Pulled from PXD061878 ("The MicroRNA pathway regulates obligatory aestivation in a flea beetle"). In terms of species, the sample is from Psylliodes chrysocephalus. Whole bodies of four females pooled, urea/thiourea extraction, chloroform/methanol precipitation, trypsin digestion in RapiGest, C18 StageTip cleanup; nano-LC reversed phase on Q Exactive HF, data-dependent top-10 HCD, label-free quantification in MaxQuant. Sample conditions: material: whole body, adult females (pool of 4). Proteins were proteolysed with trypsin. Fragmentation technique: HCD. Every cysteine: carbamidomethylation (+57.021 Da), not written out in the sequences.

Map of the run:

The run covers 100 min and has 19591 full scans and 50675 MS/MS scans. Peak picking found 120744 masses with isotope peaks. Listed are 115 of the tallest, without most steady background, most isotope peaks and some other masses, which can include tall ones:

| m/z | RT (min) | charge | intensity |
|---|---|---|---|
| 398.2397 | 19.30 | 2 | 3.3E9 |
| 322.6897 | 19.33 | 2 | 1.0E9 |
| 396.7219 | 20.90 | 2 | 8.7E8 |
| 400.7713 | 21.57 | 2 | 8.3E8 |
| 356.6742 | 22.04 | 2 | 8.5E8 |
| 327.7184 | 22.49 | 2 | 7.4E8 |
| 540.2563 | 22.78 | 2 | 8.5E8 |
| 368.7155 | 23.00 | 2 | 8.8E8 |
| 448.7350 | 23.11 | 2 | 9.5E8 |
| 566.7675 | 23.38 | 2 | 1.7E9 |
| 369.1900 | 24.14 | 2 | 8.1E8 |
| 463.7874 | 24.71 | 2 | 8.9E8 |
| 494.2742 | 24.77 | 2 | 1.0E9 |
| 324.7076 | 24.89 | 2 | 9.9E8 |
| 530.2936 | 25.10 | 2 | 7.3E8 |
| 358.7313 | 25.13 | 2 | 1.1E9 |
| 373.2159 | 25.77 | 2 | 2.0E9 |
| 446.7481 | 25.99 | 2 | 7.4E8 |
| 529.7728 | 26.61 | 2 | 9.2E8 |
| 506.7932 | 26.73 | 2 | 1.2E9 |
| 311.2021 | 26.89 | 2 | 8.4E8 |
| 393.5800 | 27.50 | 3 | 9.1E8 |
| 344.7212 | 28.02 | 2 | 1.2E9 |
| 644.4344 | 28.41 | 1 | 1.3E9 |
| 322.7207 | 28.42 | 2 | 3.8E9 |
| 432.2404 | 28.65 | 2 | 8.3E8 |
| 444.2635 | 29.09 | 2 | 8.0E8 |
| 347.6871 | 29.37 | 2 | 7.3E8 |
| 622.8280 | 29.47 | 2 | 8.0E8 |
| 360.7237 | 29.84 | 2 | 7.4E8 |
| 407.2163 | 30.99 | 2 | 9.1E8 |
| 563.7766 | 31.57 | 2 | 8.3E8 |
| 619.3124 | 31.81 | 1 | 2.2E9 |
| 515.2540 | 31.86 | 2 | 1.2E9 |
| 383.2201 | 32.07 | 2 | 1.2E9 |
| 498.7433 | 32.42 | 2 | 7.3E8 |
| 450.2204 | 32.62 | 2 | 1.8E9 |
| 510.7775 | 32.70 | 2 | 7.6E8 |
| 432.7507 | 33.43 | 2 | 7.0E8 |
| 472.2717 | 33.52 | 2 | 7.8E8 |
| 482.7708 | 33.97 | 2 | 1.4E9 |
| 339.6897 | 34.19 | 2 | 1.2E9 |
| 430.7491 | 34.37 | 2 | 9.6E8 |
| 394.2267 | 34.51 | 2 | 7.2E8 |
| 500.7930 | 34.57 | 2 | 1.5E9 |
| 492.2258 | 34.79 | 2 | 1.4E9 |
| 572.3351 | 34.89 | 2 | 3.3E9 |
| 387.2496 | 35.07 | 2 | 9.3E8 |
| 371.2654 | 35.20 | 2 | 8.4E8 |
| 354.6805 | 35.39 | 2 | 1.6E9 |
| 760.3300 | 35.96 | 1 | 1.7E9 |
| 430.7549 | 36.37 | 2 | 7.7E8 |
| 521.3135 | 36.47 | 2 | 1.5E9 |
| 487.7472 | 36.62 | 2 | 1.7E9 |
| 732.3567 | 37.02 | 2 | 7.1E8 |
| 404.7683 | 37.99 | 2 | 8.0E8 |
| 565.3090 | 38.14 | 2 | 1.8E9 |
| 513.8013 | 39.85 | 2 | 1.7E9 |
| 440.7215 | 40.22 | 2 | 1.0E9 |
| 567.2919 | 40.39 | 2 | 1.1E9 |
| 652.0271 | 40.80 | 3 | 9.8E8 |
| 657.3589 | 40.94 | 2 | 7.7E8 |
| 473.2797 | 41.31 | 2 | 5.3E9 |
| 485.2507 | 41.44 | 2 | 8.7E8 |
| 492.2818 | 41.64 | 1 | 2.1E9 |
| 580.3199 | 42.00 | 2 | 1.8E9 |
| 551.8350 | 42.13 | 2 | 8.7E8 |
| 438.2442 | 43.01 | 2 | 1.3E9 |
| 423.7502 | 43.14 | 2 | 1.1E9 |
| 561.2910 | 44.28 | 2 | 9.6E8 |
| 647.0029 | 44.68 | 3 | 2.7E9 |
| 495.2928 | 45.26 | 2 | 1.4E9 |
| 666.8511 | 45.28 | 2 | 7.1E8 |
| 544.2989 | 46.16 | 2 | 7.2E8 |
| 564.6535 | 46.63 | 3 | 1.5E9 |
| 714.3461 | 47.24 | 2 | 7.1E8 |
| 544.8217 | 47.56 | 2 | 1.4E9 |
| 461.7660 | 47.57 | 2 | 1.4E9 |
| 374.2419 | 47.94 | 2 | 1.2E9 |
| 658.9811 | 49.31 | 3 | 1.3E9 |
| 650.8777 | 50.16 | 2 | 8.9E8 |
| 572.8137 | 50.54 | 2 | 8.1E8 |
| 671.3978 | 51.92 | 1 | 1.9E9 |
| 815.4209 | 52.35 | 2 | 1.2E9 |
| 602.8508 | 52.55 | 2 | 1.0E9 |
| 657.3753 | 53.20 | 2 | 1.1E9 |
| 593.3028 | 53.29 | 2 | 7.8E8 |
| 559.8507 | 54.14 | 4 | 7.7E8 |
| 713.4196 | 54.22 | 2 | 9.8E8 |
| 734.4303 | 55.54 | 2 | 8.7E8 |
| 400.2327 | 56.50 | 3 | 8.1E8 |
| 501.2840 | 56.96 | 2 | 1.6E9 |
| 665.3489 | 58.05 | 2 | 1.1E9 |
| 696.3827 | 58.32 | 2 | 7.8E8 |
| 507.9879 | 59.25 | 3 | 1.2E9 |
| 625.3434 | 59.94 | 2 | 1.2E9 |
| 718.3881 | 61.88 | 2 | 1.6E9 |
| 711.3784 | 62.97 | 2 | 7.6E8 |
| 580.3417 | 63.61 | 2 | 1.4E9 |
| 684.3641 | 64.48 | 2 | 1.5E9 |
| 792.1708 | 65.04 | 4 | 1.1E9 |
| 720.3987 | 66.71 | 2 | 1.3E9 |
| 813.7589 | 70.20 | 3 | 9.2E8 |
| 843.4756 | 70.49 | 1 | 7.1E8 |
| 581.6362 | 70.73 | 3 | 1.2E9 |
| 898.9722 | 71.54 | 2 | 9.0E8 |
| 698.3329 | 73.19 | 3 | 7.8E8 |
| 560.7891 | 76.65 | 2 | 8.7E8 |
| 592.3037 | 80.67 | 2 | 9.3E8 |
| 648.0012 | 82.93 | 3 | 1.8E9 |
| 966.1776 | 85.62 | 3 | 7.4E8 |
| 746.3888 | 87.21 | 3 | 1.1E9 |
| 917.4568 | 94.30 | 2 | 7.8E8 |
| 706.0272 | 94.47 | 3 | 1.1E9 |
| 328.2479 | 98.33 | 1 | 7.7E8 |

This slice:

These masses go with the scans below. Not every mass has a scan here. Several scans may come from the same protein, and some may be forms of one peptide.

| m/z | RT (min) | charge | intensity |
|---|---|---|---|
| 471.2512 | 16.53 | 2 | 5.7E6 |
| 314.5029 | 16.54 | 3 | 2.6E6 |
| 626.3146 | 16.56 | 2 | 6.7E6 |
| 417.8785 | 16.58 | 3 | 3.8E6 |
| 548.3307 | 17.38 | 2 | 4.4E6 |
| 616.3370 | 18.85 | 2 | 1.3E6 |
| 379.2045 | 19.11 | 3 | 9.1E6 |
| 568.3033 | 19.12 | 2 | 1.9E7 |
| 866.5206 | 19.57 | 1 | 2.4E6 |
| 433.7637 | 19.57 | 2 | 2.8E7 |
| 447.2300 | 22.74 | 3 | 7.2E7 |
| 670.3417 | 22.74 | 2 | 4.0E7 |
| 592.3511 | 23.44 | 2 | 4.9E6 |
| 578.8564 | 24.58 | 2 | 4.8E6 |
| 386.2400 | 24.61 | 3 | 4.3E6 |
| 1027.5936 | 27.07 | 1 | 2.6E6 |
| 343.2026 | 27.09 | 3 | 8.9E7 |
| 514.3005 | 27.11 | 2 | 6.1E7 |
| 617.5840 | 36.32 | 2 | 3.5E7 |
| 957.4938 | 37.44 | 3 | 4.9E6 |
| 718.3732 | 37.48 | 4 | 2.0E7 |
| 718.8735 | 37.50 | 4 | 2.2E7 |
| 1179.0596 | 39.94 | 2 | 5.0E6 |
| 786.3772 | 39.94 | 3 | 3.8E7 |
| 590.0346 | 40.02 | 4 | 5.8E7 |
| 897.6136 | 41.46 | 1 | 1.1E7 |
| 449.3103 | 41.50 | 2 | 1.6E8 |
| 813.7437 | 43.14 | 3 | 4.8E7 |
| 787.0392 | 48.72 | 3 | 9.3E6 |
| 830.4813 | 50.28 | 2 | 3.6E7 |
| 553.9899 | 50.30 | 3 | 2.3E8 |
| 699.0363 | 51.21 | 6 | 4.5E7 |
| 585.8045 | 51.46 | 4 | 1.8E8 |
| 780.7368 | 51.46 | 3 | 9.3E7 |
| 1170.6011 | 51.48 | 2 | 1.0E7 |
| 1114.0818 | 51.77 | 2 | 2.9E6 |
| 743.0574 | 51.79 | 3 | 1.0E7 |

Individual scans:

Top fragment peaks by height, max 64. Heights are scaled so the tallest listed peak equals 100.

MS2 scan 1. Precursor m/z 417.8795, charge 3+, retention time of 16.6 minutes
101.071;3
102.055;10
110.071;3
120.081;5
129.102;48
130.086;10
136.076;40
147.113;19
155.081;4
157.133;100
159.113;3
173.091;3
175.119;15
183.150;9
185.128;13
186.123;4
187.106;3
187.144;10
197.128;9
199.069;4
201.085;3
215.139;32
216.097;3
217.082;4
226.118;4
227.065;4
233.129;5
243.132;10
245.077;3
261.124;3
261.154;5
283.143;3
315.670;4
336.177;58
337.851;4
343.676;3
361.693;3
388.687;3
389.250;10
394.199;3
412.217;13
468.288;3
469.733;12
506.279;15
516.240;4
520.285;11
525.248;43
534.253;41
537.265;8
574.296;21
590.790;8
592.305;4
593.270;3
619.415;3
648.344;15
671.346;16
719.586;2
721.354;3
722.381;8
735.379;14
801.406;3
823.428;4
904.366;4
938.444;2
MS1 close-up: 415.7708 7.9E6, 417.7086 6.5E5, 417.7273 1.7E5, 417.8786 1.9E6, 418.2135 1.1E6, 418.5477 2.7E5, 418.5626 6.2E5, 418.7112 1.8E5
What it could be:
#1 AIEDTGKEFNK | very high, 99%
Interpreted peaks: 102.055 = immonium E, 120.081 = immonium F, 129.102 = y1-H2O, 130.086 = y1-NH3, 147.113 = y1, 157.133 = a2, 185.128 = b2, 186.123 = int(GK), 199.069 = int(DT-H2O), 215.139 = int(IE-CO), 217.082 = int(DT), 227.065 = int(ED-H2O), 243.132 = int(IE), 245.077 = int(ED), 261.154 = y2, 361.693 = y6 2+, 394.199 = y10 3+, 412.217 = y7 2+, 469.733 = y8 2+, 525.248 = y9-H2O 2+, 534.253 = y9 2+, 537.265 = y4, 590.790 = y10 2+, 722.381 = y6, 823.428 = y7

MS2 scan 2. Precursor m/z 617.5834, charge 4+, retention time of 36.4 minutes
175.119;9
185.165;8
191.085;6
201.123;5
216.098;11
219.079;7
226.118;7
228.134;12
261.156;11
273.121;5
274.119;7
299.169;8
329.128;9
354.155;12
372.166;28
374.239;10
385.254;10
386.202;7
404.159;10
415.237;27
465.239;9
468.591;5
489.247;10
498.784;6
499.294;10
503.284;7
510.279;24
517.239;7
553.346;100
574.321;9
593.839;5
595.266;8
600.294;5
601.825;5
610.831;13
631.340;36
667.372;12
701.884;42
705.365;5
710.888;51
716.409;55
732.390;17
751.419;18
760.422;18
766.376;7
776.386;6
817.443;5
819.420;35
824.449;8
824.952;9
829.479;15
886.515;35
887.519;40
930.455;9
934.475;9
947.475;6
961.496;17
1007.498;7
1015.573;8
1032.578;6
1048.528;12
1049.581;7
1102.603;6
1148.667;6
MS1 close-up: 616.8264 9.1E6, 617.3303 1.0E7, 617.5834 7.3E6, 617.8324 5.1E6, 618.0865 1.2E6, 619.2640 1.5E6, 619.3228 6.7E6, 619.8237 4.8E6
What it could be:
#1 FSHPGLQRPLSISVQSTGAELNK selected as M+1 | very high, 99%
Interpreted peaks: 261.156 = y2, 299.169 = int(GLQ), 354.155 = b3-H2O, 372.166 = b3, 374.239 = y3, 465.239 = y9-H2O 2+, 503.284 = y4, 574.321 = y5, 601.825 = b11-H2O 2+, 610.831 = b11 2+, 631.340 = y6, 667.372 = b12 2+, 701.884 = b13-H2O 2+, 710.888 = b13 2+, 732.390 = y7, 751.419 = b14-H2O 2+, 760.422 = b14 2+, 819.420 = y8, 824.449 = b15 2+, 824.952 = b15 2+ M+1, 930.455 = y9-NH3, 947.475 = y9

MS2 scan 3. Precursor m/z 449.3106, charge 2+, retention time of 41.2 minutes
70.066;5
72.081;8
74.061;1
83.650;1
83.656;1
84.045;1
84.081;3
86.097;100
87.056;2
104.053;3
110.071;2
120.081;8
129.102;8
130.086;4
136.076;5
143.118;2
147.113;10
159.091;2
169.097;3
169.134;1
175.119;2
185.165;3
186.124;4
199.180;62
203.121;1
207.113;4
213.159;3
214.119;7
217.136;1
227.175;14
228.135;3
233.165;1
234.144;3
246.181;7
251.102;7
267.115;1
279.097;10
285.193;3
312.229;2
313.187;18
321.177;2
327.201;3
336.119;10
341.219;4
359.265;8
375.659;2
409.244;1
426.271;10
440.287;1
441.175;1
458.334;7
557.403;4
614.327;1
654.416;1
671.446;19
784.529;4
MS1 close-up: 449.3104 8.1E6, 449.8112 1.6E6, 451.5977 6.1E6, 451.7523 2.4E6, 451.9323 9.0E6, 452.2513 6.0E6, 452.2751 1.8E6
What it could be:
#1 LLNVVIVK | very high, 99%
Interpreted peaks: 72.081 = immonium V, 84.081 = immonium K-NH3, 86.097 = immonium L/I, 87.056 = immonium N, 129.102 = y1-H2O, 130.086 = y1-NH3, 147.113 = y1, 185.165 = int(VI-CO), 186.124 = int(NV-CO), 199.180 = a2, 213.159 = int(VI), 214.119 = int(NV), 227.175 = b2, 228.135 = int(LN), 246.181 = y2, 312.229 = int(VVI), 313.187 = int(NVV), 327.201 = int(LNV), 341.219 = b3, 359.265 = y3, 426.271 = int(LNVV), 440.287 = b4, 458.334 = y4, 557.403 = y5, 654.416 = y6-NH3, 671.446 = y6, 784.529 = y7

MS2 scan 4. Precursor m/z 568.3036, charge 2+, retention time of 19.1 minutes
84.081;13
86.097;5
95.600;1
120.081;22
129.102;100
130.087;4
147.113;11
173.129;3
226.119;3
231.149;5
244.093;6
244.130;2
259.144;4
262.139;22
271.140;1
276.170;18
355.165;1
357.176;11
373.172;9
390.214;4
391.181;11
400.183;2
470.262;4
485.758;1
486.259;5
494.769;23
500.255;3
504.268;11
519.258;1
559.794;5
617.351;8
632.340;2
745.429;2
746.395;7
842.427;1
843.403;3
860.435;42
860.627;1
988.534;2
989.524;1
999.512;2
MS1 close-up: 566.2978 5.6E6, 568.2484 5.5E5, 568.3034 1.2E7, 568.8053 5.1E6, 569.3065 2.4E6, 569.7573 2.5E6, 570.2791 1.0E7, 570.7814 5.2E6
What it could be:
#1 FKNEIIEDK | very high, 99%
Interpreted peaks: 84.081 = immonium K-NH3, 86.097 = immonium L/I, 120.081 = immonium F, 129.102 = y1-H2O, 130.087 = y1-NH3, 147.113 = y1, 244.093 = int(NE), 244.130 = y2-H2O, 259.144 = b2-NH3, 262.139 = y2, 276.170 = b2, 357.176 = int(NEI), 373.172 = y3-H2O, 390.214 = b3, 391.181 = y3, 470.262 = int(NEII), 485.758 = y8-H2O 2+, 486.259 = y4-H2O, 494.769 = y8 2+, 504.268 = y4, 519.258 = b4, 559.794 = precursor-NH3 2+, 617.351 = y5, 632.340 = b5, 745.429 = b6, 746.395 = y6, 842.427 = y7-H2O, 843.403 = y7-NH3, 860.435 = y7, 988.534 = y8

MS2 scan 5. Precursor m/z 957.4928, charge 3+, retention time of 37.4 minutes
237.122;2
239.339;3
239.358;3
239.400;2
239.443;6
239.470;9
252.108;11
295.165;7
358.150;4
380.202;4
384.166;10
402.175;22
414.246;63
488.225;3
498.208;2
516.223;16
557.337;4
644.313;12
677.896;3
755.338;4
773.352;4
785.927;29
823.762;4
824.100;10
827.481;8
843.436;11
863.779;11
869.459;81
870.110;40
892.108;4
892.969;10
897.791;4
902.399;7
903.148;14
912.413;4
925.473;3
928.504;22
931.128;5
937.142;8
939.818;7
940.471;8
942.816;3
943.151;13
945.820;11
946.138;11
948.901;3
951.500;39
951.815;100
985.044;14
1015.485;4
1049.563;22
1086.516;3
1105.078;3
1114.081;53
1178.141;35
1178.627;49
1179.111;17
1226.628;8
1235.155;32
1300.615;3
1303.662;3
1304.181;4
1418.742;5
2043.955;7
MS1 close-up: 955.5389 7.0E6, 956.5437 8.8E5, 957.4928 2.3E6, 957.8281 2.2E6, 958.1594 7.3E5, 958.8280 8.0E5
What it could be:
#1 YTHNKEELAVDSEIVSLDNRPVVSR | very high, 99%
Interpreted peaks: 237.122 = a2, 252.108 = int(HN), 380.202 = int(HNK), 384.166 = b3-H2O, 402.175 = b3, 414.246 = y7 2+, 488.225 = a4, 498.208 = b4-H2O, 516.223 = b4, 557.337 = y5, 644.313 = b5, 677.896 = y12 2+, 755.338 = b6-H2O, 773.352 = b6, 785.927 = y14 2+, 827.481 = y7, 843.436 = y15 2+, 869.459 = y23 3+, 892.969 = y16 2+, 902.399 = b7, 925.473 = y8-NH3, 928.504 = y17 2+, 951.500 = precursor-H2O 3+, 951.815 = precursor-NH3 3+, 985.044 = y18 2+, 1015.485 = b8, 1049.563 = y19 2+, 1086.516 = b9, 1105.078 = y20-H2O 2+, 1114.081 = y20 2+, 1178.141 = y21 2+, 1226.628 = y22-NH3 2+, 1235.155 = y22 2+, 1300.615 = b11, 1303.662 = y23 2+, 2043.955 = b18

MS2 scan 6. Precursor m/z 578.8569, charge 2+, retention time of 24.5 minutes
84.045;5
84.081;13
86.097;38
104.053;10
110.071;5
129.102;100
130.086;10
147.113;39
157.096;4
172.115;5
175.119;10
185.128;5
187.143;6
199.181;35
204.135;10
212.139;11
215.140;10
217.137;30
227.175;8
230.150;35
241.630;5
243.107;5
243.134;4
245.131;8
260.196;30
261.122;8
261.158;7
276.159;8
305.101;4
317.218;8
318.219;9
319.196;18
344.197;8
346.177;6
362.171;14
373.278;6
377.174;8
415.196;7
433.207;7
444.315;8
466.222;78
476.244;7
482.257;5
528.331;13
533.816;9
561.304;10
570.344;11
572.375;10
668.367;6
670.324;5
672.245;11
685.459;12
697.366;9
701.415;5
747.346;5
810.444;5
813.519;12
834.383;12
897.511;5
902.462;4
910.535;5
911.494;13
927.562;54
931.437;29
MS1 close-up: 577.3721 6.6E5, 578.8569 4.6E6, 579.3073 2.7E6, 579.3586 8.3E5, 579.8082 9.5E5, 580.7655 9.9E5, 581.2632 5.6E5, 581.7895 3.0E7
What it could be:
#1 TKNQIQALLK | very high, 99%
Interpreted peaks: 84.045 = immonium Q-NH3, 84.081 = immonium K-NH3, 86.097 = immonium L/I, 129.102 = y1-H2O, 130.086 = y1-NH3, 147.113 = y1, 212.139 = b2-H2O, 230.150 = b2, 260.196 = y2, 373.278 = y3, 444.315 = y4, 528.331 = y9 2+, 570.344 = precursor-NH3 2+, 572.375 = y5, 685.459 = y6, 813.519 = y7, 897.511 = b8, 910.535 = y8-NH3, 927.562 = y8

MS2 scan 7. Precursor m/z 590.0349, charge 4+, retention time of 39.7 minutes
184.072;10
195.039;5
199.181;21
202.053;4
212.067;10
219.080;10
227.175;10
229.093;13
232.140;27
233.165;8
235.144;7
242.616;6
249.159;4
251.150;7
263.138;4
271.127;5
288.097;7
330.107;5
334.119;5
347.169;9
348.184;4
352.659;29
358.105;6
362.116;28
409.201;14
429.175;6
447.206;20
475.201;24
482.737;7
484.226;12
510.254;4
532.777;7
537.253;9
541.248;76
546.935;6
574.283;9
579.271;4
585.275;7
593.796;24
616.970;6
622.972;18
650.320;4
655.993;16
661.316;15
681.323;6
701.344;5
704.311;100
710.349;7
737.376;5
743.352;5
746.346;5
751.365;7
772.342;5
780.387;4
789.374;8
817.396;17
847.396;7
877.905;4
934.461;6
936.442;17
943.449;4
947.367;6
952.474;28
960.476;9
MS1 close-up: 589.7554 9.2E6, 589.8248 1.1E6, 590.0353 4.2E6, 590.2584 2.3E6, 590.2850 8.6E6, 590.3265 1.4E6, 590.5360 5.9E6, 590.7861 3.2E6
What it could be:
#1 NNYVLDHTVDIHFQSPENSK | very high, 99%
Interpreted peaks: 212.067 = b2-NH3, 229.093 = b2, 348.184 = y3, 537.253 = y9 2+, 546.935 = y14 3+, 574.283 = y5, 585.275 = y15 3+, 593.796 = y10 2+, 622.972 = y16 3+, 655.993 = y17 3+, 661.316 = y6, 710.349 = y18 3+, 751.365 = y13 2+, 772.342 = y7-NH3, 789.374 = y7, 936.442 = y8

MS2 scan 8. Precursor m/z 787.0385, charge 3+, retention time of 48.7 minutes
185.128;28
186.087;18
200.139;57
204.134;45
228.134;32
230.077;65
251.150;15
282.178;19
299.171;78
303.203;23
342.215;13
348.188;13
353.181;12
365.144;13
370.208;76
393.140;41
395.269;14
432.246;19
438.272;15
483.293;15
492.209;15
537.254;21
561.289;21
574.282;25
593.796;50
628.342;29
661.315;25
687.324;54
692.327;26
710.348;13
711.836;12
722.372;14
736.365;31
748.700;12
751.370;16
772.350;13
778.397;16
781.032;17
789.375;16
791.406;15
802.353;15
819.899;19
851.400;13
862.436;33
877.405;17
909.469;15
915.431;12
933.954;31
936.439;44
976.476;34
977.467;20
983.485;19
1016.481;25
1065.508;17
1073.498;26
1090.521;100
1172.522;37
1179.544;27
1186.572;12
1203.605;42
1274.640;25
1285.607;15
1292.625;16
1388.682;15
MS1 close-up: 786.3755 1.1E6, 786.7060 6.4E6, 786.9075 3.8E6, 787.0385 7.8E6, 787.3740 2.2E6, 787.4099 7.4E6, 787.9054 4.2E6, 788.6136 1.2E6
What it could be:
#1 N[Deamidated]NYVLDHTVDIHFQSPENSK selected as M+1 | low, 50%
#2 NN[Deamidated]YVLDHTVDIHFQSPENSK selected as M+1 | very low, 35%
Interpreted peaks for the first candidate: 230.077 = b2, 348.188 = y3, 365.144 = a3, 393.140 = b3, 492.209 = b4, 537.254 = y9 2+, 574.282 = y5, 593.796 = y10 2+, 661.315 = y6, 692.327 = y12-NH3 2+, 710.348 = y18 3+, 711.836 = b12 2+, 751.370 = y13 2+, 772.350 = y7-NH3, 781.032 = precursor-NH3 3+, 789.375 = y7, 819.899 = y14 2+, 877.405 = y15 2+, 933.954 = y16 2+, 936.439 = y8, 983.485 = y17 2+, 1073.498 = y9, 1172.522 = b10, 1285.607 = b11

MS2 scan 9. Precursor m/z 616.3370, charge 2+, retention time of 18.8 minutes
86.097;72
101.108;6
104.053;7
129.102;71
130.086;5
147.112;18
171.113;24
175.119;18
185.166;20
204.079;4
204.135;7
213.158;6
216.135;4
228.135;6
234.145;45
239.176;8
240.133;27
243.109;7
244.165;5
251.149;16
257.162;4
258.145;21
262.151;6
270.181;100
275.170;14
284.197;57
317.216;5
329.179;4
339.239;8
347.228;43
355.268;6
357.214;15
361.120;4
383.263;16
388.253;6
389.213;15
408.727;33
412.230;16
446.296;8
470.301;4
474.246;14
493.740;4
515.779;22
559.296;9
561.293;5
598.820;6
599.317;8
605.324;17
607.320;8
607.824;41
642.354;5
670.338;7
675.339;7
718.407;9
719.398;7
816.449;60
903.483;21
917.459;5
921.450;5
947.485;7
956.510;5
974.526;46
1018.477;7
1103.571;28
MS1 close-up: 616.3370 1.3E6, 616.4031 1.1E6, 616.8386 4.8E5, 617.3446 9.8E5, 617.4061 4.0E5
What it could be:
#1 KEAGQLSELTR | very high, 99%
Interpreted peaks: 86.097 = immonium L/I, 101.108 = a1, 175.119 = y1, 240.133 = b2-H2O, 258.145 = b2, 329.179 = b3, 605.324 = y5, 607.320 = precursor-H2O 2+, 607.824 = precursor-NH3 2+, 718.407 = y6, 903.483 = y8, 956.510 = b9, 974.526 = y9, 1103.571 = y10
Probably co-isolated: IGIMPGHIHQK [z=2] - 147.112 = y1, 171.113 = b2, 275.170 = y2, 284.197 = b3, 412.230 = y3, 719.398 = y6, 816.449 = y7, 947.485 = y8

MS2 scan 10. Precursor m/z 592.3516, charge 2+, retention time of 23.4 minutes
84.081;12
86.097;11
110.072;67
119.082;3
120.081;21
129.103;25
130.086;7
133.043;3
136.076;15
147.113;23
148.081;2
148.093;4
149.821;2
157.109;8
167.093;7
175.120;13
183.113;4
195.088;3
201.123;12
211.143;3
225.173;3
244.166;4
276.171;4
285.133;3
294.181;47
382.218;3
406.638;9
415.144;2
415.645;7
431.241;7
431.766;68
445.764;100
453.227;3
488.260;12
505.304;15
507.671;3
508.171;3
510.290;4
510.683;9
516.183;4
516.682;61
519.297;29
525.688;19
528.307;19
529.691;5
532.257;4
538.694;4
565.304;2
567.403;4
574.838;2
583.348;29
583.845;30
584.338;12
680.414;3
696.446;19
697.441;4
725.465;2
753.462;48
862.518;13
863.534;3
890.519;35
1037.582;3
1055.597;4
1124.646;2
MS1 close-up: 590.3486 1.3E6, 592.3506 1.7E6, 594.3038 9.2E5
What it could be:
#1 RIIALEGHFK | very high, 99%
Interpreted peaks: 84.081 = immonium K-NH3, 86.097 = immonium L/I, 110.072 = immonium H, 120.081 = immonium F, 129.103 = y1-H2O, 130.086 = y1-NH3, 147.113 = y1, 167.093 = int(GH-CO), 195.088 = int(GH), 276.171 = y2-H2O, 285.133 = int(HF), 294.181 = y2, 431.241 = y3, 445.764 = b8 2+, 488.260 = y4, 510.290 = b9-H2O 2+, 519.297 = b9 2+, 567.403 = b5, 583.348 = precursor-H2O 2+, 583.845 = precursor-H2O 2+ M+1, 696.446 = b6, 725.465 = a7, 753.462 = b7, 890.519 = b8, 1037.582 = b9

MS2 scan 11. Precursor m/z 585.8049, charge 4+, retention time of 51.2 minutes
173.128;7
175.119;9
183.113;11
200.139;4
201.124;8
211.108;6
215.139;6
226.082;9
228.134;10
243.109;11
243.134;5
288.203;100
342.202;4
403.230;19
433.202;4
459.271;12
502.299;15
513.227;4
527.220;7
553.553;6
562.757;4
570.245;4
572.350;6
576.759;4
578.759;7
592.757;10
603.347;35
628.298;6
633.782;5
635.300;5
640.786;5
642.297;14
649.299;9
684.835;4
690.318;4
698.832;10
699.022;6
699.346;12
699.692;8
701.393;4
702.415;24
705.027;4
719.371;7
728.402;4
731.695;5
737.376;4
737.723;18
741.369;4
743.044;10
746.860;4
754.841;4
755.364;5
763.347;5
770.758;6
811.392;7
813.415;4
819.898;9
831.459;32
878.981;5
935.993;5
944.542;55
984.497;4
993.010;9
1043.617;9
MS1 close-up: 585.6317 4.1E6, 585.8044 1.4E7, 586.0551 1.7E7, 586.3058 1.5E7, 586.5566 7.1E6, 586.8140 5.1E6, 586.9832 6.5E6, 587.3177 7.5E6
What it could be:
#1 INQNDADKFNHVLEVTVDLR | very high, 99%
Interpreted peaks: 173.128 = int(VT-CO), 175.119 = y1, 183.113 = int(VT-H2O), 200.139 = a2, 201.124 = int(VT), 211.108 = b2-NH3, 215.139 = int(LE-CO), 228.134 = b2, 243.109 = int(NQ), 243.134 = int(LE), 288.203 = y2, 342.202 = int(VLE), 403.230 = y3, 433.202 = b11 3+, 502.299 = y4, 603.347 = y5, 640.786 = b11-NH3 2+, 649.299 = b11 2+, 690.318 = b12-NH3 2+, 698.832 = b12 2+, 702.415 = y6, 705.027 = y18 3+, 743.044 = y19 3+, 746.860 = b13-NH3 2+, 811.392 = b14-NH3 2+, 819.898 = b14 2+, 831.459 = y7, 935.993 = y16 2+, 944.542 = y8, 984.497 = y17-NH3 2+, 993.010 = y17 2+, 1043.617 = y9

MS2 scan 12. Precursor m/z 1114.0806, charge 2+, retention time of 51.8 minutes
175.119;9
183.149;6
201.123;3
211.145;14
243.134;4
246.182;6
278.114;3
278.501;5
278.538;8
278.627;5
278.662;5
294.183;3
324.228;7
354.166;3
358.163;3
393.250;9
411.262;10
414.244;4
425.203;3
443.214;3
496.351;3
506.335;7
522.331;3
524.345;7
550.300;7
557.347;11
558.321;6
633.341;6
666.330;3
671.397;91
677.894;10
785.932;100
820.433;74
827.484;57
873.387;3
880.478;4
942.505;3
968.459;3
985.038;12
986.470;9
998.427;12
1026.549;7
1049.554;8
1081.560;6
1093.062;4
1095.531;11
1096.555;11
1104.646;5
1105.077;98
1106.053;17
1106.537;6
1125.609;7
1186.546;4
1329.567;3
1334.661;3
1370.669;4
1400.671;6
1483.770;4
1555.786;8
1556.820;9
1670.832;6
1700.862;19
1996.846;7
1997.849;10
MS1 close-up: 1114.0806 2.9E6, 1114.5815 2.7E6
Relative to scan 5, the neutral mass is about 643.31 Da lighter. Shared peaks include scan 5's y5, y7, y12 2+, y14 2+, y18 2+ and y19 2+. Moved by the same mass: scan 5's b9 to 443.214 (b4 here), b18 to 1400.671 (b13 here).
What it could be:
#1 EELAVDSEIVSLDNRPVVSR | very high, 99%
Interpreted peaks: 175.119 = y1, 201.123 = int(SL), 243.134 = int(EL), 354.166 = b3-H2O, 425.203 = b4-H2O, 443.214 = b4, 557.347 = y5, 677.894 = y12 2+, 785.932 = y14 2+, 827.484 = y7, 873.387 = b8, 942.505 = y8, 968.459 = b9-H2O, 985.038 = y18 2+, 986.470 = b9, 1049.554 = y19 2+, 1105.077 = precursor-H2O 2+, 1125.609 = y10-NH3, 1400.671 = b13, 1670.832 = b15

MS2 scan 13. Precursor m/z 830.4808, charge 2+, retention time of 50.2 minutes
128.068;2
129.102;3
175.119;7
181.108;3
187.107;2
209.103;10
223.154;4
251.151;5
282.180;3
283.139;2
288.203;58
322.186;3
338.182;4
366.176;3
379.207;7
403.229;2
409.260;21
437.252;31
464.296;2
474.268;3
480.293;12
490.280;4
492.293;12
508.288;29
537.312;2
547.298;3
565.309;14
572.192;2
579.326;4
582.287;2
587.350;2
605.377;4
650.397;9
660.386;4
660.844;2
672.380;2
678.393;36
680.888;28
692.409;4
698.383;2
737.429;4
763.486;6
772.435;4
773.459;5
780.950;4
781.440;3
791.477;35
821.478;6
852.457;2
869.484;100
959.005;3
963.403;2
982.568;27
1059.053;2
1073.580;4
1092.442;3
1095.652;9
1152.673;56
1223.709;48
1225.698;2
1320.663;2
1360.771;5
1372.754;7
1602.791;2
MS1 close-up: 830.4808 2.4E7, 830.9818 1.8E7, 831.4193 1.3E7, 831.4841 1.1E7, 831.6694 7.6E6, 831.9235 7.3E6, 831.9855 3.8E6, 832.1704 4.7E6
What it could be:
#1 VSLHAGLIPGQIADLR | very high, 99%
Interpreted peaks: 175.119 = y1, 181.108 = int(HA-CO), 187.107 = b2, 209.103 = int(HA), 223.154 = int(LH-CO), 251.151 = int(LH), 282.180 = b3-H2O, 283.139 = int(PGQ), 288.203 = y2, 322.186 = int(LHA), 338.182 = int(SLH), 379.207 = int(LHAG), 403.229 = y3, 437.252 = b4, 474.268 = y4, 480.293 = a5, 490.280 = b5-H2O, 508.288 = b5, 537.312 = b11 2+, 547.298 = b6-H2O, 565.309 = b6, 582.287 = int(PGQIAD), 587.350 = y5, 650.397 = a7, 660.386 = b7-H2O, 672.380 = y13-NH3 2+, 678.393 = b7, 680.888 = y13 2+, 698.383 = y6-NH3, 737.429 = y14 2+, 763.486 = a8, 772.435 = y7, 773.459 = b8-H2O, 780.950 = y15 2+, 791.477 = b8, 821.478 = precursor-H2O 2+, 852.457 = y8-NH3, 869.484 = y8, 982.568 = y9, 1095.652 = y10, 1152.673 = y11, 1223.709 = y12, 1360.771 = y13, 1372.754 = b14

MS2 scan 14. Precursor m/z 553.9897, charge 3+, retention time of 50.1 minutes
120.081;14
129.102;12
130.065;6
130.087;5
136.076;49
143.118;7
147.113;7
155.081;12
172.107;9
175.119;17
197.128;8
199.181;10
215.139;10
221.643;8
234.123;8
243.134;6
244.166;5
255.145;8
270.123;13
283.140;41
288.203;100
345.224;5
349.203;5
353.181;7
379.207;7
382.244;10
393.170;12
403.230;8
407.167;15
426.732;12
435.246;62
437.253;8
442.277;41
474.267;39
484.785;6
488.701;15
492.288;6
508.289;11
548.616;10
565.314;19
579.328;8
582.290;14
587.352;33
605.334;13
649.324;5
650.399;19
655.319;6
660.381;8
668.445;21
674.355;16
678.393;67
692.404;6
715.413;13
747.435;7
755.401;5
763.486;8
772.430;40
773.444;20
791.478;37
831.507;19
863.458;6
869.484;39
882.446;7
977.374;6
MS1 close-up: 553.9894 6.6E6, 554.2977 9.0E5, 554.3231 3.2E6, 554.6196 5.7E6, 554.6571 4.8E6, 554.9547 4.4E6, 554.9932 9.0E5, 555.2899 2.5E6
Same neutral mass as scan 13, at another charge and at about the same time. Recurring here: scan 13's b8, y1, y2, y3, y4, y5, y7 and y8.
What it could be:
#1 VSLHAGLIPGQIADLR | very high, 99%
Interpreted peaks: 155.081 = int(PG), 175.119 = y1, 283.140 = int(PGQ), 288.203 = y2, 349.203 = y6-H2O 2+, 379.207 = int(LHAG), 403.230 = y3, 426.732 = y8-NH3 2+, 435.246 = y8 2+, 437.253 = b4, 474.267 = y4, 508.289 = b5, 565.314 = b6, 582.290 = int(PGQIAD), 587.352 = y5, 650.399 = a7, 660.381 = b7-H2O, 678.393 = b7, 715.413 = y6, 755.401 = y7-NH3, 763.486 = a8, 772.430 = y7, 791.478 = b8, 869.484 = y8

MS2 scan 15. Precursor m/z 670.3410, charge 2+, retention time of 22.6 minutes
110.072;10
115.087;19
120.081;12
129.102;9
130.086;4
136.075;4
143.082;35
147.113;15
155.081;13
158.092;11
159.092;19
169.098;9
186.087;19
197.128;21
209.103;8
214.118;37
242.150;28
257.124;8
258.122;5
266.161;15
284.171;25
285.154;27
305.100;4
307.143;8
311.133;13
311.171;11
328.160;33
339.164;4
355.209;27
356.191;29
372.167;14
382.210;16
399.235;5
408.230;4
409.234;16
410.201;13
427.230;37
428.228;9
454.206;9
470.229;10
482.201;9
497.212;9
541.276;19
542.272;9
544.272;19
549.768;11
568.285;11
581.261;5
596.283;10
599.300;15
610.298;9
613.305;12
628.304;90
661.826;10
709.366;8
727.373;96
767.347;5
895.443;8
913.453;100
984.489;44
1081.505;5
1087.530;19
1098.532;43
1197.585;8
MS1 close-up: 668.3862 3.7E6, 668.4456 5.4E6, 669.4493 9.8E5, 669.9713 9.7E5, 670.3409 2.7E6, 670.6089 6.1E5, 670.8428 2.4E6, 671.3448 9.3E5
What it could be:
#1 AAVNAWVSADAHK | very high, 99%
Interpreted peaks: 110.072 = immonium H, 115.087 = a2, 129.102 = y1-H2O, 130.086 = y1-NH3, 143.082 = b2, 147.113 = y1, 158.092 = int(NA-CO), 159.092 = immonium W, 186.087 = int(NA), 209.103 = int(AH), 214.118 = int(VN), 242.150 = b3, 258.122 = int(AW), 266.161 = y2-H2O, 284.171 = y2, 285.154 = int(AVN), 339.164 = b4-NH3, 355.209 = y3, 356.191 = b4, 372.167 = int(NAW), 399.235 = a5, 410.201 = b5-NH3, 427.230 = b5, 541.276 = y5, 549.768 = y10 2+, 596.283 = b6-NH3, 599.300 = y11 2+, 610.298 = y6-H2O, 613.305 = b6, 628.304 = y6, 661.826 = precursor-NH3 2+, 709.366 = y7-H2O, 727.373 = y7, 895.443 = y8-H2O, 913.453 = y8, 984.489 = y9, 1081.505 = y10-NH3, 1098.532 = y10

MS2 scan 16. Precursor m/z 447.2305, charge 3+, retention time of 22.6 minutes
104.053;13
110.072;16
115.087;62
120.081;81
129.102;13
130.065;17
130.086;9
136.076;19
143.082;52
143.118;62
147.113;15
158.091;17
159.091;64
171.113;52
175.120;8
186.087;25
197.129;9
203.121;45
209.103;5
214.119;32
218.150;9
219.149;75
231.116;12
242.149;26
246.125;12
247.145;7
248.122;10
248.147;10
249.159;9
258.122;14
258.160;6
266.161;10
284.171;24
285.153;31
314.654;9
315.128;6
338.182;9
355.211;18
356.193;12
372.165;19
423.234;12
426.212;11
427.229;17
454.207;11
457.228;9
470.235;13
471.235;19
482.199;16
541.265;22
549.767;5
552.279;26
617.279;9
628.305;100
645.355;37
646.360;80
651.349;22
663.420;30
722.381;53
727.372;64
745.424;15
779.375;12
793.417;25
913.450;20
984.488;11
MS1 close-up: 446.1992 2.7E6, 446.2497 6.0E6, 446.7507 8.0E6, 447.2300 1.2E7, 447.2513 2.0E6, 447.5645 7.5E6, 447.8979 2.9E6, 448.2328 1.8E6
The same neutral mass as scan 15, in a different charge state and at about the same time. Recurring here: scan 15's y1, y2, y3, y6, y7, y8, y9 and y10 2+.
What it could be:
#1 AAVNAWVSADAHK | very high, 99%
Interpreted peaks: 110.072 = immonium H, 115.087 = a2, 129.102 = y1-H2O, 130.086 = y1-NH3, 143.082 = b2, 147.113 = y1, 159.091 = immonium W, 242.149 = b3, 266.161 = y2-H2O, 284.171 = y2, 285.153 = int(AVN), 314.654 = y6 2+, 338.182 = b4-H2O, 355.211 = y3, 356.193 = b4, 372.165 = int(NAW), 427.229 = b5, 457.228 = y8 2+, 470.235 = y4, 471.235 = int(VNAW), 549.767 = y10 2+, 628.305 = y6, 727.372 = y7, 913.450 = y8, 984.488 = y9

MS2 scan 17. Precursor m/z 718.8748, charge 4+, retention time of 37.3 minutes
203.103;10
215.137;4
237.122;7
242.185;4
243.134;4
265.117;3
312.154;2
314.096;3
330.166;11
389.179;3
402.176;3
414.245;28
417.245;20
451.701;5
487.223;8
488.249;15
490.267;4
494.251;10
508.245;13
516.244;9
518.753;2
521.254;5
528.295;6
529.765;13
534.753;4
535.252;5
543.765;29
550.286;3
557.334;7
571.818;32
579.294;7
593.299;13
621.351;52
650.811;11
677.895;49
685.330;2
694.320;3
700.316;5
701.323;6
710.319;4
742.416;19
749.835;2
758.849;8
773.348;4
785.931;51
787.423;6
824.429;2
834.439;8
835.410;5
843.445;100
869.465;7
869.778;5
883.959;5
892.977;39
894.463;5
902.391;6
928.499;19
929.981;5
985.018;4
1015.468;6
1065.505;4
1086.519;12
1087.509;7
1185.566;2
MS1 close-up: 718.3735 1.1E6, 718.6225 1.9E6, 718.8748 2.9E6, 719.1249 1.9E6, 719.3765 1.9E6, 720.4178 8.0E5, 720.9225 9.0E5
What it could be:
#1 YTHNKEELAVDSEIVSLDNRPVVSR selected as M+2 | very high, 99%
Interpreted peaks: 215.137 = int(EL-CO), 237.122 = a2, 243.134 = int(EL), 265.117 = b2, 312.154 = int(SEI-H2O), 330.166 = int(SEI), 402.176 = b3, 414.245 = y7 2+, 451.701 = b7 2+, 508.245 = b8 2+, 528.295 = y9 2+, 534.753 = b9-H2O 2+, 535.252 = b9-NH3 2+, 543.765 = b9 2+, 557.334 = y5, 571.818 = y10 2+, 593.299 = b10 2+, 621.351 = y11 2+, 650.811 = b11 2+, 677.895 = y12 2+, 685.330 = b12-H2O 2+, 694.320 = b12 2+, 742.416 = y13 2+, 749.835 = b13-H2O 2+, 758.849 = b13 2+, 773.348 = b6, 785.931 = y14 2+, 834.439 = y15-H2O 2+, 843.445 = y15 2+, 869.465 = y23 3+, 883.959 = y16-H2O 2+, 892.977 = y16 2+, 902.391 = b7, 928.499 = y17 2+, 1015.468 = b8, 1086.519 = b9

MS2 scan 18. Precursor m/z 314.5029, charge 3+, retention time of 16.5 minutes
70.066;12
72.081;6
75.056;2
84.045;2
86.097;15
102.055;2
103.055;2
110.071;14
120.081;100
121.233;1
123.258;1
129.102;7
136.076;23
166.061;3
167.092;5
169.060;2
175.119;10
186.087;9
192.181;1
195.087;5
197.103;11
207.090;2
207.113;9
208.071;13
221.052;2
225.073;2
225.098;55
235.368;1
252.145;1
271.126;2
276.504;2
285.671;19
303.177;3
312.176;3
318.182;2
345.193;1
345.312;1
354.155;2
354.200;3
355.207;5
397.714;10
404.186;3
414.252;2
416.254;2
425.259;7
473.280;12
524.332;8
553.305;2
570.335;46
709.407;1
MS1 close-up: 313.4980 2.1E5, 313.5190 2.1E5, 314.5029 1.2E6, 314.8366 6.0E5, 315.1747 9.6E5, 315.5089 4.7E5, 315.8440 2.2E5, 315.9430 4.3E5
What it could be:
#1 FSHPGLQR | very high, 99%
Interpreted peaks: 70.066 = immonium P, 84.045 = immonium Q-NH3, 86.097 = immonium L/I, 110.071 = immonium H, 120.081 = immonium F, 175.119 = y1, 197.103 = int(SH-CO), 207.113 = a2, 225.098 = int(SH), 285.671 = y5 2+, 303.177 = y2, 354.155 = b3-H2O, 354.200 = y6 2+, 397.714 = y7 2+, 473.280 = y4, 553.305 = y5-NH3, 570.335 = y5

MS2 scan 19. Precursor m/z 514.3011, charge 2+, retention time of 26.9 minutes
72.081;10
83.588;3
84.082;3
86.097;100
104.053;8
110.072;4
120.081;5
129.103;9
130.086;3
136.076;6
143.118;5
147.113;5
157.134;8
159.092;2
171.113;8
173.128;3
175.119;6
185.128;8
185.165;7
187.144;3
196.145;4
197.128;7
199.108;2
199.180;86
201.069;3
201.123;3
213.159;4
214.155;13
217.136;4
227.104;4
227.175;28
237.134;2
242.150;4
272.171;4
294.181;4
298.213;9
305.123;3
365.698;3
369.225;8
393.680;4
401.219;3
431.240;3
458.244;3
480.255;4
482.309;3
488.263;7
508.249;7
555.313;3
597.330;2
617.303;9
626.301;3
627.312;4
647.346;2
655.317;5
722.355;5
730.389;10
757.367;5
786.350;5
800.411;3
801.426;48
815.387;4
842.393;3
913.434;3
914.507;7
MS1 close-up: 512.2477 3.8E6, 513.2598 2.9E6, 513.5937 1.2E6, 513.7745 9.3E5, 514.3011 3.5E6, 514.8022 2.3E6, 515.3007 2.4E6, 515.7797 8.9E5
Compared with scan 10, this peptide measures about 156.10 Da lighter. The peaks in common include scan 10's y1, y2, y3 and y4.
What it could be:
#1 IIALEGHFK | very high, 99%
Interpreted peaks: 84.082 = immonium K-NH3, 86.097 = immonium L/I, 110.072 = immonium H, 120.081 = immonium F, 129.103 = y1-H2O, 130.086 = y1-NH3, 147.113 = y1, 157.134 = int(IA-CO), 185.128 = int(IA), 199.180 = a2, 227.175 = b2, 294.181 = y2, 298.213 = b3, 365.698 = y6 2+, 401.219 = y7 2+, 431.240 = y3, 488.263 = y4, 617.303 = y5, 730.389 = y6, 801.426 = y7, 914.507 = y8

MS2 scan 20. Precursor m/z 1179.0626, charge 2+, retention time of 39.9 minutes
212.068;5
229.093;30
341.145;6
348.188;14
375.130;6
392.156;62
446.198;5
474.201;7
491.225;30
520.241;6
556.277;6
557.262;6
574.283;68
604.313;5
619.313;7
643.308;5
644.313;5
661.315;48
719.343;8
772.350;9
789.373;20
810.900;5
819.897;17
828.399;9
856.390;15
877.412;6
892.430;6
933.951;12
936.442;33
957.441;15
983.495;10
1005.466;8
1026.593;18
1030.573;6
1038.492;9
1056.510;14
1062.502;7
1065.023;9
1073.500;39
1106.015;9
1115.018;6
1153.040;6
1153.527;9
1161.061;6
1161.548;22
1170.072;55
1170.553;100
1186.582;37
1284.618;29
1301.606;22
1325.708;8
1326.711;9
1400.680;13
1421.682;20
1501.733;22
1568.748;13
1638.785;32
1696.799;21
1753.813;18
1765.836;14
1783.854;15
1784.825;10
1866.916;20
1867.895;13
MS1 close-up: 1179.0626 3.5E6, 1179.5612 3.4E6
Same neutral mass as scan 7, in a different charge state and at about the same time. The peaks in common include that scan's b2, y3, y5, y6, y7 and y8.
What it could be:
#1 NNYVLDHTVDIHFQSPENSK | very high, 99%
Interpreted peaks: 212.068 = b2-NH3, 229.093 = b2, 341.145 = int(PEN), 348.188 = y3, 375.130 = b3-NH3, 392.156 = b3, 474.201 = b4-NH3, 491.225 = b4, 556.277 = y5-H2O, 557.262 = y5-NH3, 574.283 = y5, 604.313 = b5, 643.308 = y6-H2O, 661.315 = y6, 719.343 = b6, 772.350 = y7-NH3, 789.373 = y7, 810.900 = y14-H2O 2+, 819.897 = y14 2+, 828.399 = a7, 856.390 = b7, 877.412 = y15 2+, 892.430 = b15 2+, 933.951 = y16 2+, 936.442 = y8, 957.441 = b8, 983.495 = y17 2+, 1005.466 = b17 2+, 1038.492 = b9-H2O, 1056.510 = b9, 1062.502 = b18 2+, 1065.023 = y18 2+, 1073.500 = y9, 1106.015 = b19 2+, 1153.527 = b10-H2O, 1170.072 = precursor-H2O 2+, 1170.553 = precursor-NH3 2+, 1186.582 = y10, 1284.618 = b11, 1301.606 = y11, 1400.680 = y12, 1421.682 = b12, 1501.733 = y13, 1568.748 = b13, 1638.785 = y14, 1696.799 = b14, 1753.813 = y15, 1765.836 = b15-H2O, 1783.854 = b15, 1866.916 = y16

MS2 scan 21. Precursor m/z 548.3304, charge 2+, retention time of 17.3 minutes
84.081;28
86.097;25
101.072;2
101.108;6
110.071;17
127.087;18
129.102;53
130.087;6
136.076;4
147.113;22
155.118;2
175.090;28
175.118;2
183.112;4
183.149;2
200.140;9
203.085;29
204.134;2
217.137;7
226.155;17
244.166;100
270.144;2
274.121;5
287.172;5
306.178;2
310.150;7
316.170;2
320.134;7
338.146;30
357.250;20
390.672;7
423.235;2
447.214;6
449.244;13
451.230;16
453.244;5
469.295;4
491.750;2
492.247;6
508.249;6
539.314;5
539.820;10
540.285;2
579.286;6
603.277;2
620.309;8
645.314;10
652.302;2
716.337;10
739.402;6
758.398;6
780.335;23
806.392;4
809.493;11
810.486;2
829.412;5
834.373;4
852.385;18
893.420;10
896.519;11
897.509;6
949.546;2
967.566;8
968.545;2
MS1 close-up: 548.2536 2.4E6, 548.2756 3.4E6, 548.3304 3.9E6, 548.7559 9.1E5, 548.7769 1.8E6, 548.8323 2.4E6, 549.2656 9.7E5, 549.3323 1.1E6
What it could be:
#1 KASPNLQPLK | very high, 98%
Interpreted peaks: 84.081 = immonium K-NH3, 86.097 = immonium L/I, 101.072 = immonium Q, 101.108 = a1, 129.102 = y1-H2O, 130.087 = y1-NH3, 147.113 = y1, 183.112 = b2-NH3, 200.140 = b2, 270.144 = b3-NH3, 287.172 = b3, 306.178 = b6 2+, 357.250 = y3, 453.244 = int(PNLQ), 539.820 = precursor-NH3 2+, 739.402 = b7, 809.493 = y7, 896.519 = y8, 949.546 = b9, 967.566 = y9
Probably co-isolated: AMICQTM[Oxidation]PK [z=2] - 203.085 = b2, 244.166 = y2, 316.170 = b3, 492.247 = y4, 620.309 = y5, 780.335 = y6, 893.420 = y7

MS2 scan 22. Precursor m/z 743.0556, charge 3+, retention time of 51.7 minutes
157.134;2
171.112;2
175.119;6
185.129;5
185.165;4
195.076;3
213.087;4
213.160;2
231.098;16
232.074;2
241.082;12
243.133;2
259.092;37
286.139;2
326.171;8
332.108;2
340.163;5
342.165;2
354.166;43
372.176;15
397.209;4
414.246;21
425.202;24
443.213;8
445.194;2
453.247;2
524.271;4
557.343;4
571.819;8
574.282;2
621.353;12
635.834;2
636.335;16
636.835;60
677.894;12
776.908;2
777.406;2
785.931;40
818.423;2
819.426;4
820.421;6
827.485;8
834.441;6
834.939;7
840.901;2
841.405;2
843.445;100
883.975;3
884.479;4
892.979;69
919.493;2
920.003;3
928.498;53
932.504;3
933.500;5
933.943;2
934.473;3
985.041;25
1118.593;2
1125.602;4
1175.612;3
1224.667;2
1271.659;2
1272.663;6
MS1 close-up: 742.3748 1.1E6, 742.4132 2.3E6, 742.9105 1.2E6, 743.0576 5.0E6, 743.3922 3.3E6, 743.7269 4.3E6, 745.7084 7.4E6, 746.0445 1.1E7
The same neutral mass as scan 12, at another charge and at about the same time. Shared peaks include that scan's b4, y1, y5, y7, y12 2+, y14 2+ and y18 2+.
What it could be:
#1 EELAVDSEIVSLDNRPVVSR | very high, 99%
Interpreted peaks: 157.134 = int(LA-CO), 171.112 = int(AV), 175.119 = y1, 185.129 = int(LA), 185.165 = int(IV-CO), 213.160 = int(IV), 231.098 = a2, 241.082 = b2-H2O, 243.133 = int(EL), 259.092 = b2, 286.139 = int(AVD), 332.108 = int(DSE), 354.166 = b3-H2O, 372.176 = b3, 414.246 = y7 2+, 425.202 = b4-H2O, 443.213 = b4, 445.194 = int(DSEI), 524.271 = b5-H2O, 557.343 = y5, 571.819 = y10 2+, 621.353 = y11 2+, 677.894 = y12 2+, 785.931 = y14 2+, 827.485 = y7, 834.441 = y15-H2O 2+, 834.939 = y15-NH3 2+, 843.445 = y15 2+, 883.975 = y16-H2O 2+, 884.479 = y16-H2O 2+ M+1, 892.979 = y16 2+, 919.493 = y17-H2O 2+, 928.498 = y17 2+, 985.041 = y18 2+, 1125.602 = y10-NH3, 1224.667 = y11-NH3

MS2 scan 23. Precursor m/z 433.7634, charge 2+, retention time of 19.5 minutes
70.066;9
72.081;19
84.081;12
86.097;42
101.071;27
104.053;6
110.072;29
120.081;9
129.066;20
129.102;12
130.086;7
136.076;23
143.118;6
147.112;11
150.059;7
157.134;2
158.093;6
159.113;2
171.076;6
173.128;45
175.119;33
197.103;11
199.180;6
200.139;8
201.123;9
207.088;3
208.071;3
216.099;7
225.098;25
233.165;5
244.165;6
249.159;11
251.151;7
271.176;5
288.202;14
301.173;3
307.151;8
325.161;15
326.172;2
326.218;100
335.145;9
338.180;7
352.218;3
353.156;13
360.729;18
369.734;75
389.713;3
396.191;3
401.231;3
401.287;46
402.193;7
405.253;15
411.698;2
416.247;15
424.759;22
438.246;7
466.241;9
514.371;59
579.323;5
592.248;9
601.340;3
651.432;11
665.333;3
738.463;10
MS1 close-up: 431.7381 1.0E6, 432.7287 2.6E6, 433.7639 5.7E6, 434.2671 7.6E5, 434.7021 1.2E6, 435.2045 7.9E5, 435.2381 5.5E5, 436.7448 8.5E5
What it could be:
#1 GASHLLLR | very high, 99%
Interpreted peaks: 86.097 = immonium L/I, 101.071 = a2, 110.072 = immonium H, 129.066 = b2, 158.093 = y1-NH3, 175.119 = y1, 197.103 = int(SH-CO), 207.088 = int(SH-H2O), 216.099 = b3, 225.098 = int(SH), 251.151 = int(HL), 271.176 = y2-NH3, 288.202 = y2, 325.161 = a4, 326.218 = y5 2+, 335.145 = b4-H2O, 338.180 = int(SHL), 353.156 = b4, 360.729 = y6-H2O 2+, 369.734 = y6 2+, 401.287 = y3, 405.253 = y7 2+, 424.759 = precursor-H2O 2+, 438.246 = a5, 466.241 = b5, 514.371 = y4, 579.323 = b6, 651.432 = y5, 738.463 = y6

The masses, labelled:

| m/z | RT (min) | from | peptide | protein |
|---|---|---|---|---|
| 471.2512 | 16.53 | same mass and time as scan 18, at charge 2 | FSHPGLQR | Apolipophorin (A0A9P0CET2) |
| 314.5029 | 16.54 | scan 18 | FSHPGLQR | Apolipophorin (A0A9P0CET2) |
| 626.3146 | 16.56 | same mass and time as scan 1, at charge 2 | AIEDTGKEFNK | Apolipophorin (A0A9P0CET2) |
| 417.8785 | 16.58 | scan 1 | AIEDTGKEFNK | Apolipophorin (A0A9P0CET2) |
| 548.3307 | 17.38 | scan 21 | KASPNLQPLK | Apolipophorin (A0A9P0CET2) |
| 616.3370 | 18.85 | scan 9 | KEAGQLSELTR | Apolipophorin (A0A9P0CET2) |
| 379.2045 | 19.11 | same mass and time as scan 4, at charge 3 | FKNEIIEDK | Apolipophorin (A0A9P0CET2) |
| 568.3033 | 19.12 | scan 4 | FKNEIIEDK | Apolipophorin (A0A9P0CET2) |
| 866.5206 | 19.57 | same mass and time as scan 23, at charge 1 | GASHLLLR | Apolipophorin (A0A9P0CET2) |
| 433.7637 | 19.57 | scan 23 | GASHLLLR | Apolipophorin (A0A9P0CET2) |
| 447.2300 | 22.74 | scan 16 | AAVNAWVSADAHK | Apolipophorin (A0A9P0CET2) |
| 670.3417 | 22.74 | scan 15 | AAVNAWVSADAHK | Apolipophorin (A0A9P0CET2) |
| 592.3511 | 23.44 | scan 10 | RIIALEGHFK | Apolipophorin (A0A9P0CET2) |
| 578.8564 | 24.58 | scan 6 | TKNQIQALLK | Apolipophorin (A0A9P0CET2) |
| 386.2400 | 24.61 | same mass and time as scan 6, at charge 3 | TKNQIQALLK | Apolipophorin (A0A9P0CET2) |
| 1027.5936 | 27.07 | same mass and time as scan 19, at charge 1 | IIALEGHFK | Apolipophorin (A0A9P0CET2) |
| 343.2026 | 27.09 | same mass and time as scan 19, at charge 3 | IIALEGHFK | Apolipophorin (A0A9P0CET2) |
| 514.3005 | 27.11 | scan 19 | IIALEGHFK | Apolipophorin (A0A9P0CET2) |
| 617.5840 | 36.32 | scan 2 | FSHPGLQRPLSISVQSTGAELNK selected as M+1 | Apolipophorin (A0A9P0CET2) |
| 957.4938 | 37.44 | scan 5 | YTHNKEELAVDSEIVSLDNRPVVSR | Apolipophorin (A0A9P0CET2) |
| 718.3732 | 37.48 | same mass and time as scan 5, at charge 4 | YTHNKEELAVDSEIVSLDNRPVVSR | Apolipophorin (A0A9P0CET2) |
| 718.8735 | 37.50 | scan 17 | YTHNKEELAVDSEIVSLDNRPVVSR selected as M+2 | Apolipophorin (A0A9P0CET2) |
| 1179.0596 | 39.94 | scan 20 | NNYVLDHTVDIHFQSPENSK | Apolipophorin (A0A9P0CET2) |
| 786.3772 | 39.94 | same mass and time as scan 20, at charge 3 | NNYVLDHTVDIHFQSPENSK | Apolipophorin (A0A9P0CET2) |
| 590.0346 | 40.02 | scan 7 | NNYVLDHTVDIHFQSPENSK | Apolipophorin (A0A9P0CET2) |
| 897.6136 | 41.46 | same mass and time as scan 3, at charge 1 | LLNVVIVK | Apolipophorin (A0A9P0CET2) |
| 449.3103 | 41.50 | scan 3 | LLNVVIVK | Apolipophorin (A0A9P0CET2) |
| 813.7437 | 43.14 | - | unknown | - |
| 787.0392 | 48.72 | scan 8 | N[Deamidated]NYVLDHTVDIHFQSPENSK selected as M+1 (uncertain) | Apolipophorin (A0A9P0CET2) |
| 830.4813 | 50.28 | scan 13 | VSLHAGLIPGQIADLR | Apolipophorin (A0A9P0CET2) |
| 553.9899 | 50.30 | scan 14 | VSLHAGLIPGQIADLR | Apolipophorin (A0A9P0CET2) |
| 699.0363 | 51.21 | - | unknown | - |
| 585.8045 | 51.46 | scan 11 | INQNDADKFNHVLEVTVDLR | Apolipophorin (A0A9P0CET2) |
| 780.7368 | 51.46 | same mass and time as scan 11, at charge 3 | INQNDADKFNHVLEVTVDLR | Apolipophorin (A0A9P0CET2) |
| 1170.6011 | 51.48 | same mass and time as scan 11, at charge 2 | INQNDADKFNHVLEVTVDLR | Apolipophorin (A0A9P0CET2) |
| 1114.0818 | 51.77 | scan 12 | EELAVDSEIVSLDNRPVVSR | Apolipophorin (A0A9P0CET2) |
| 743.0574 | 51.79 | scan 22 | EELAVDSEIVSLDNRPVVSR | Apolipophorin (A0A9P0CET2) |

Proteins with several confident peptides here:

- Scans 1, 2, 3, 4, 5, 6, 7, 8, 9, 10, 11, 12, 13, 14, 15, 16, 17, 18, 19, 20, 21, 22 and 23: 17 peptides of Apolipophorin (PSYICH_LOCUS3168, A0A9P0CET2). These scans cover residues 2066-2085, 2102-2121, 2142-2151, 2181-2193, 2204-2226, 2319-2334, 2339-2363, 2386-2401, 2444-2464, 2468-2488 and 2498-2506 of its 3356 residues.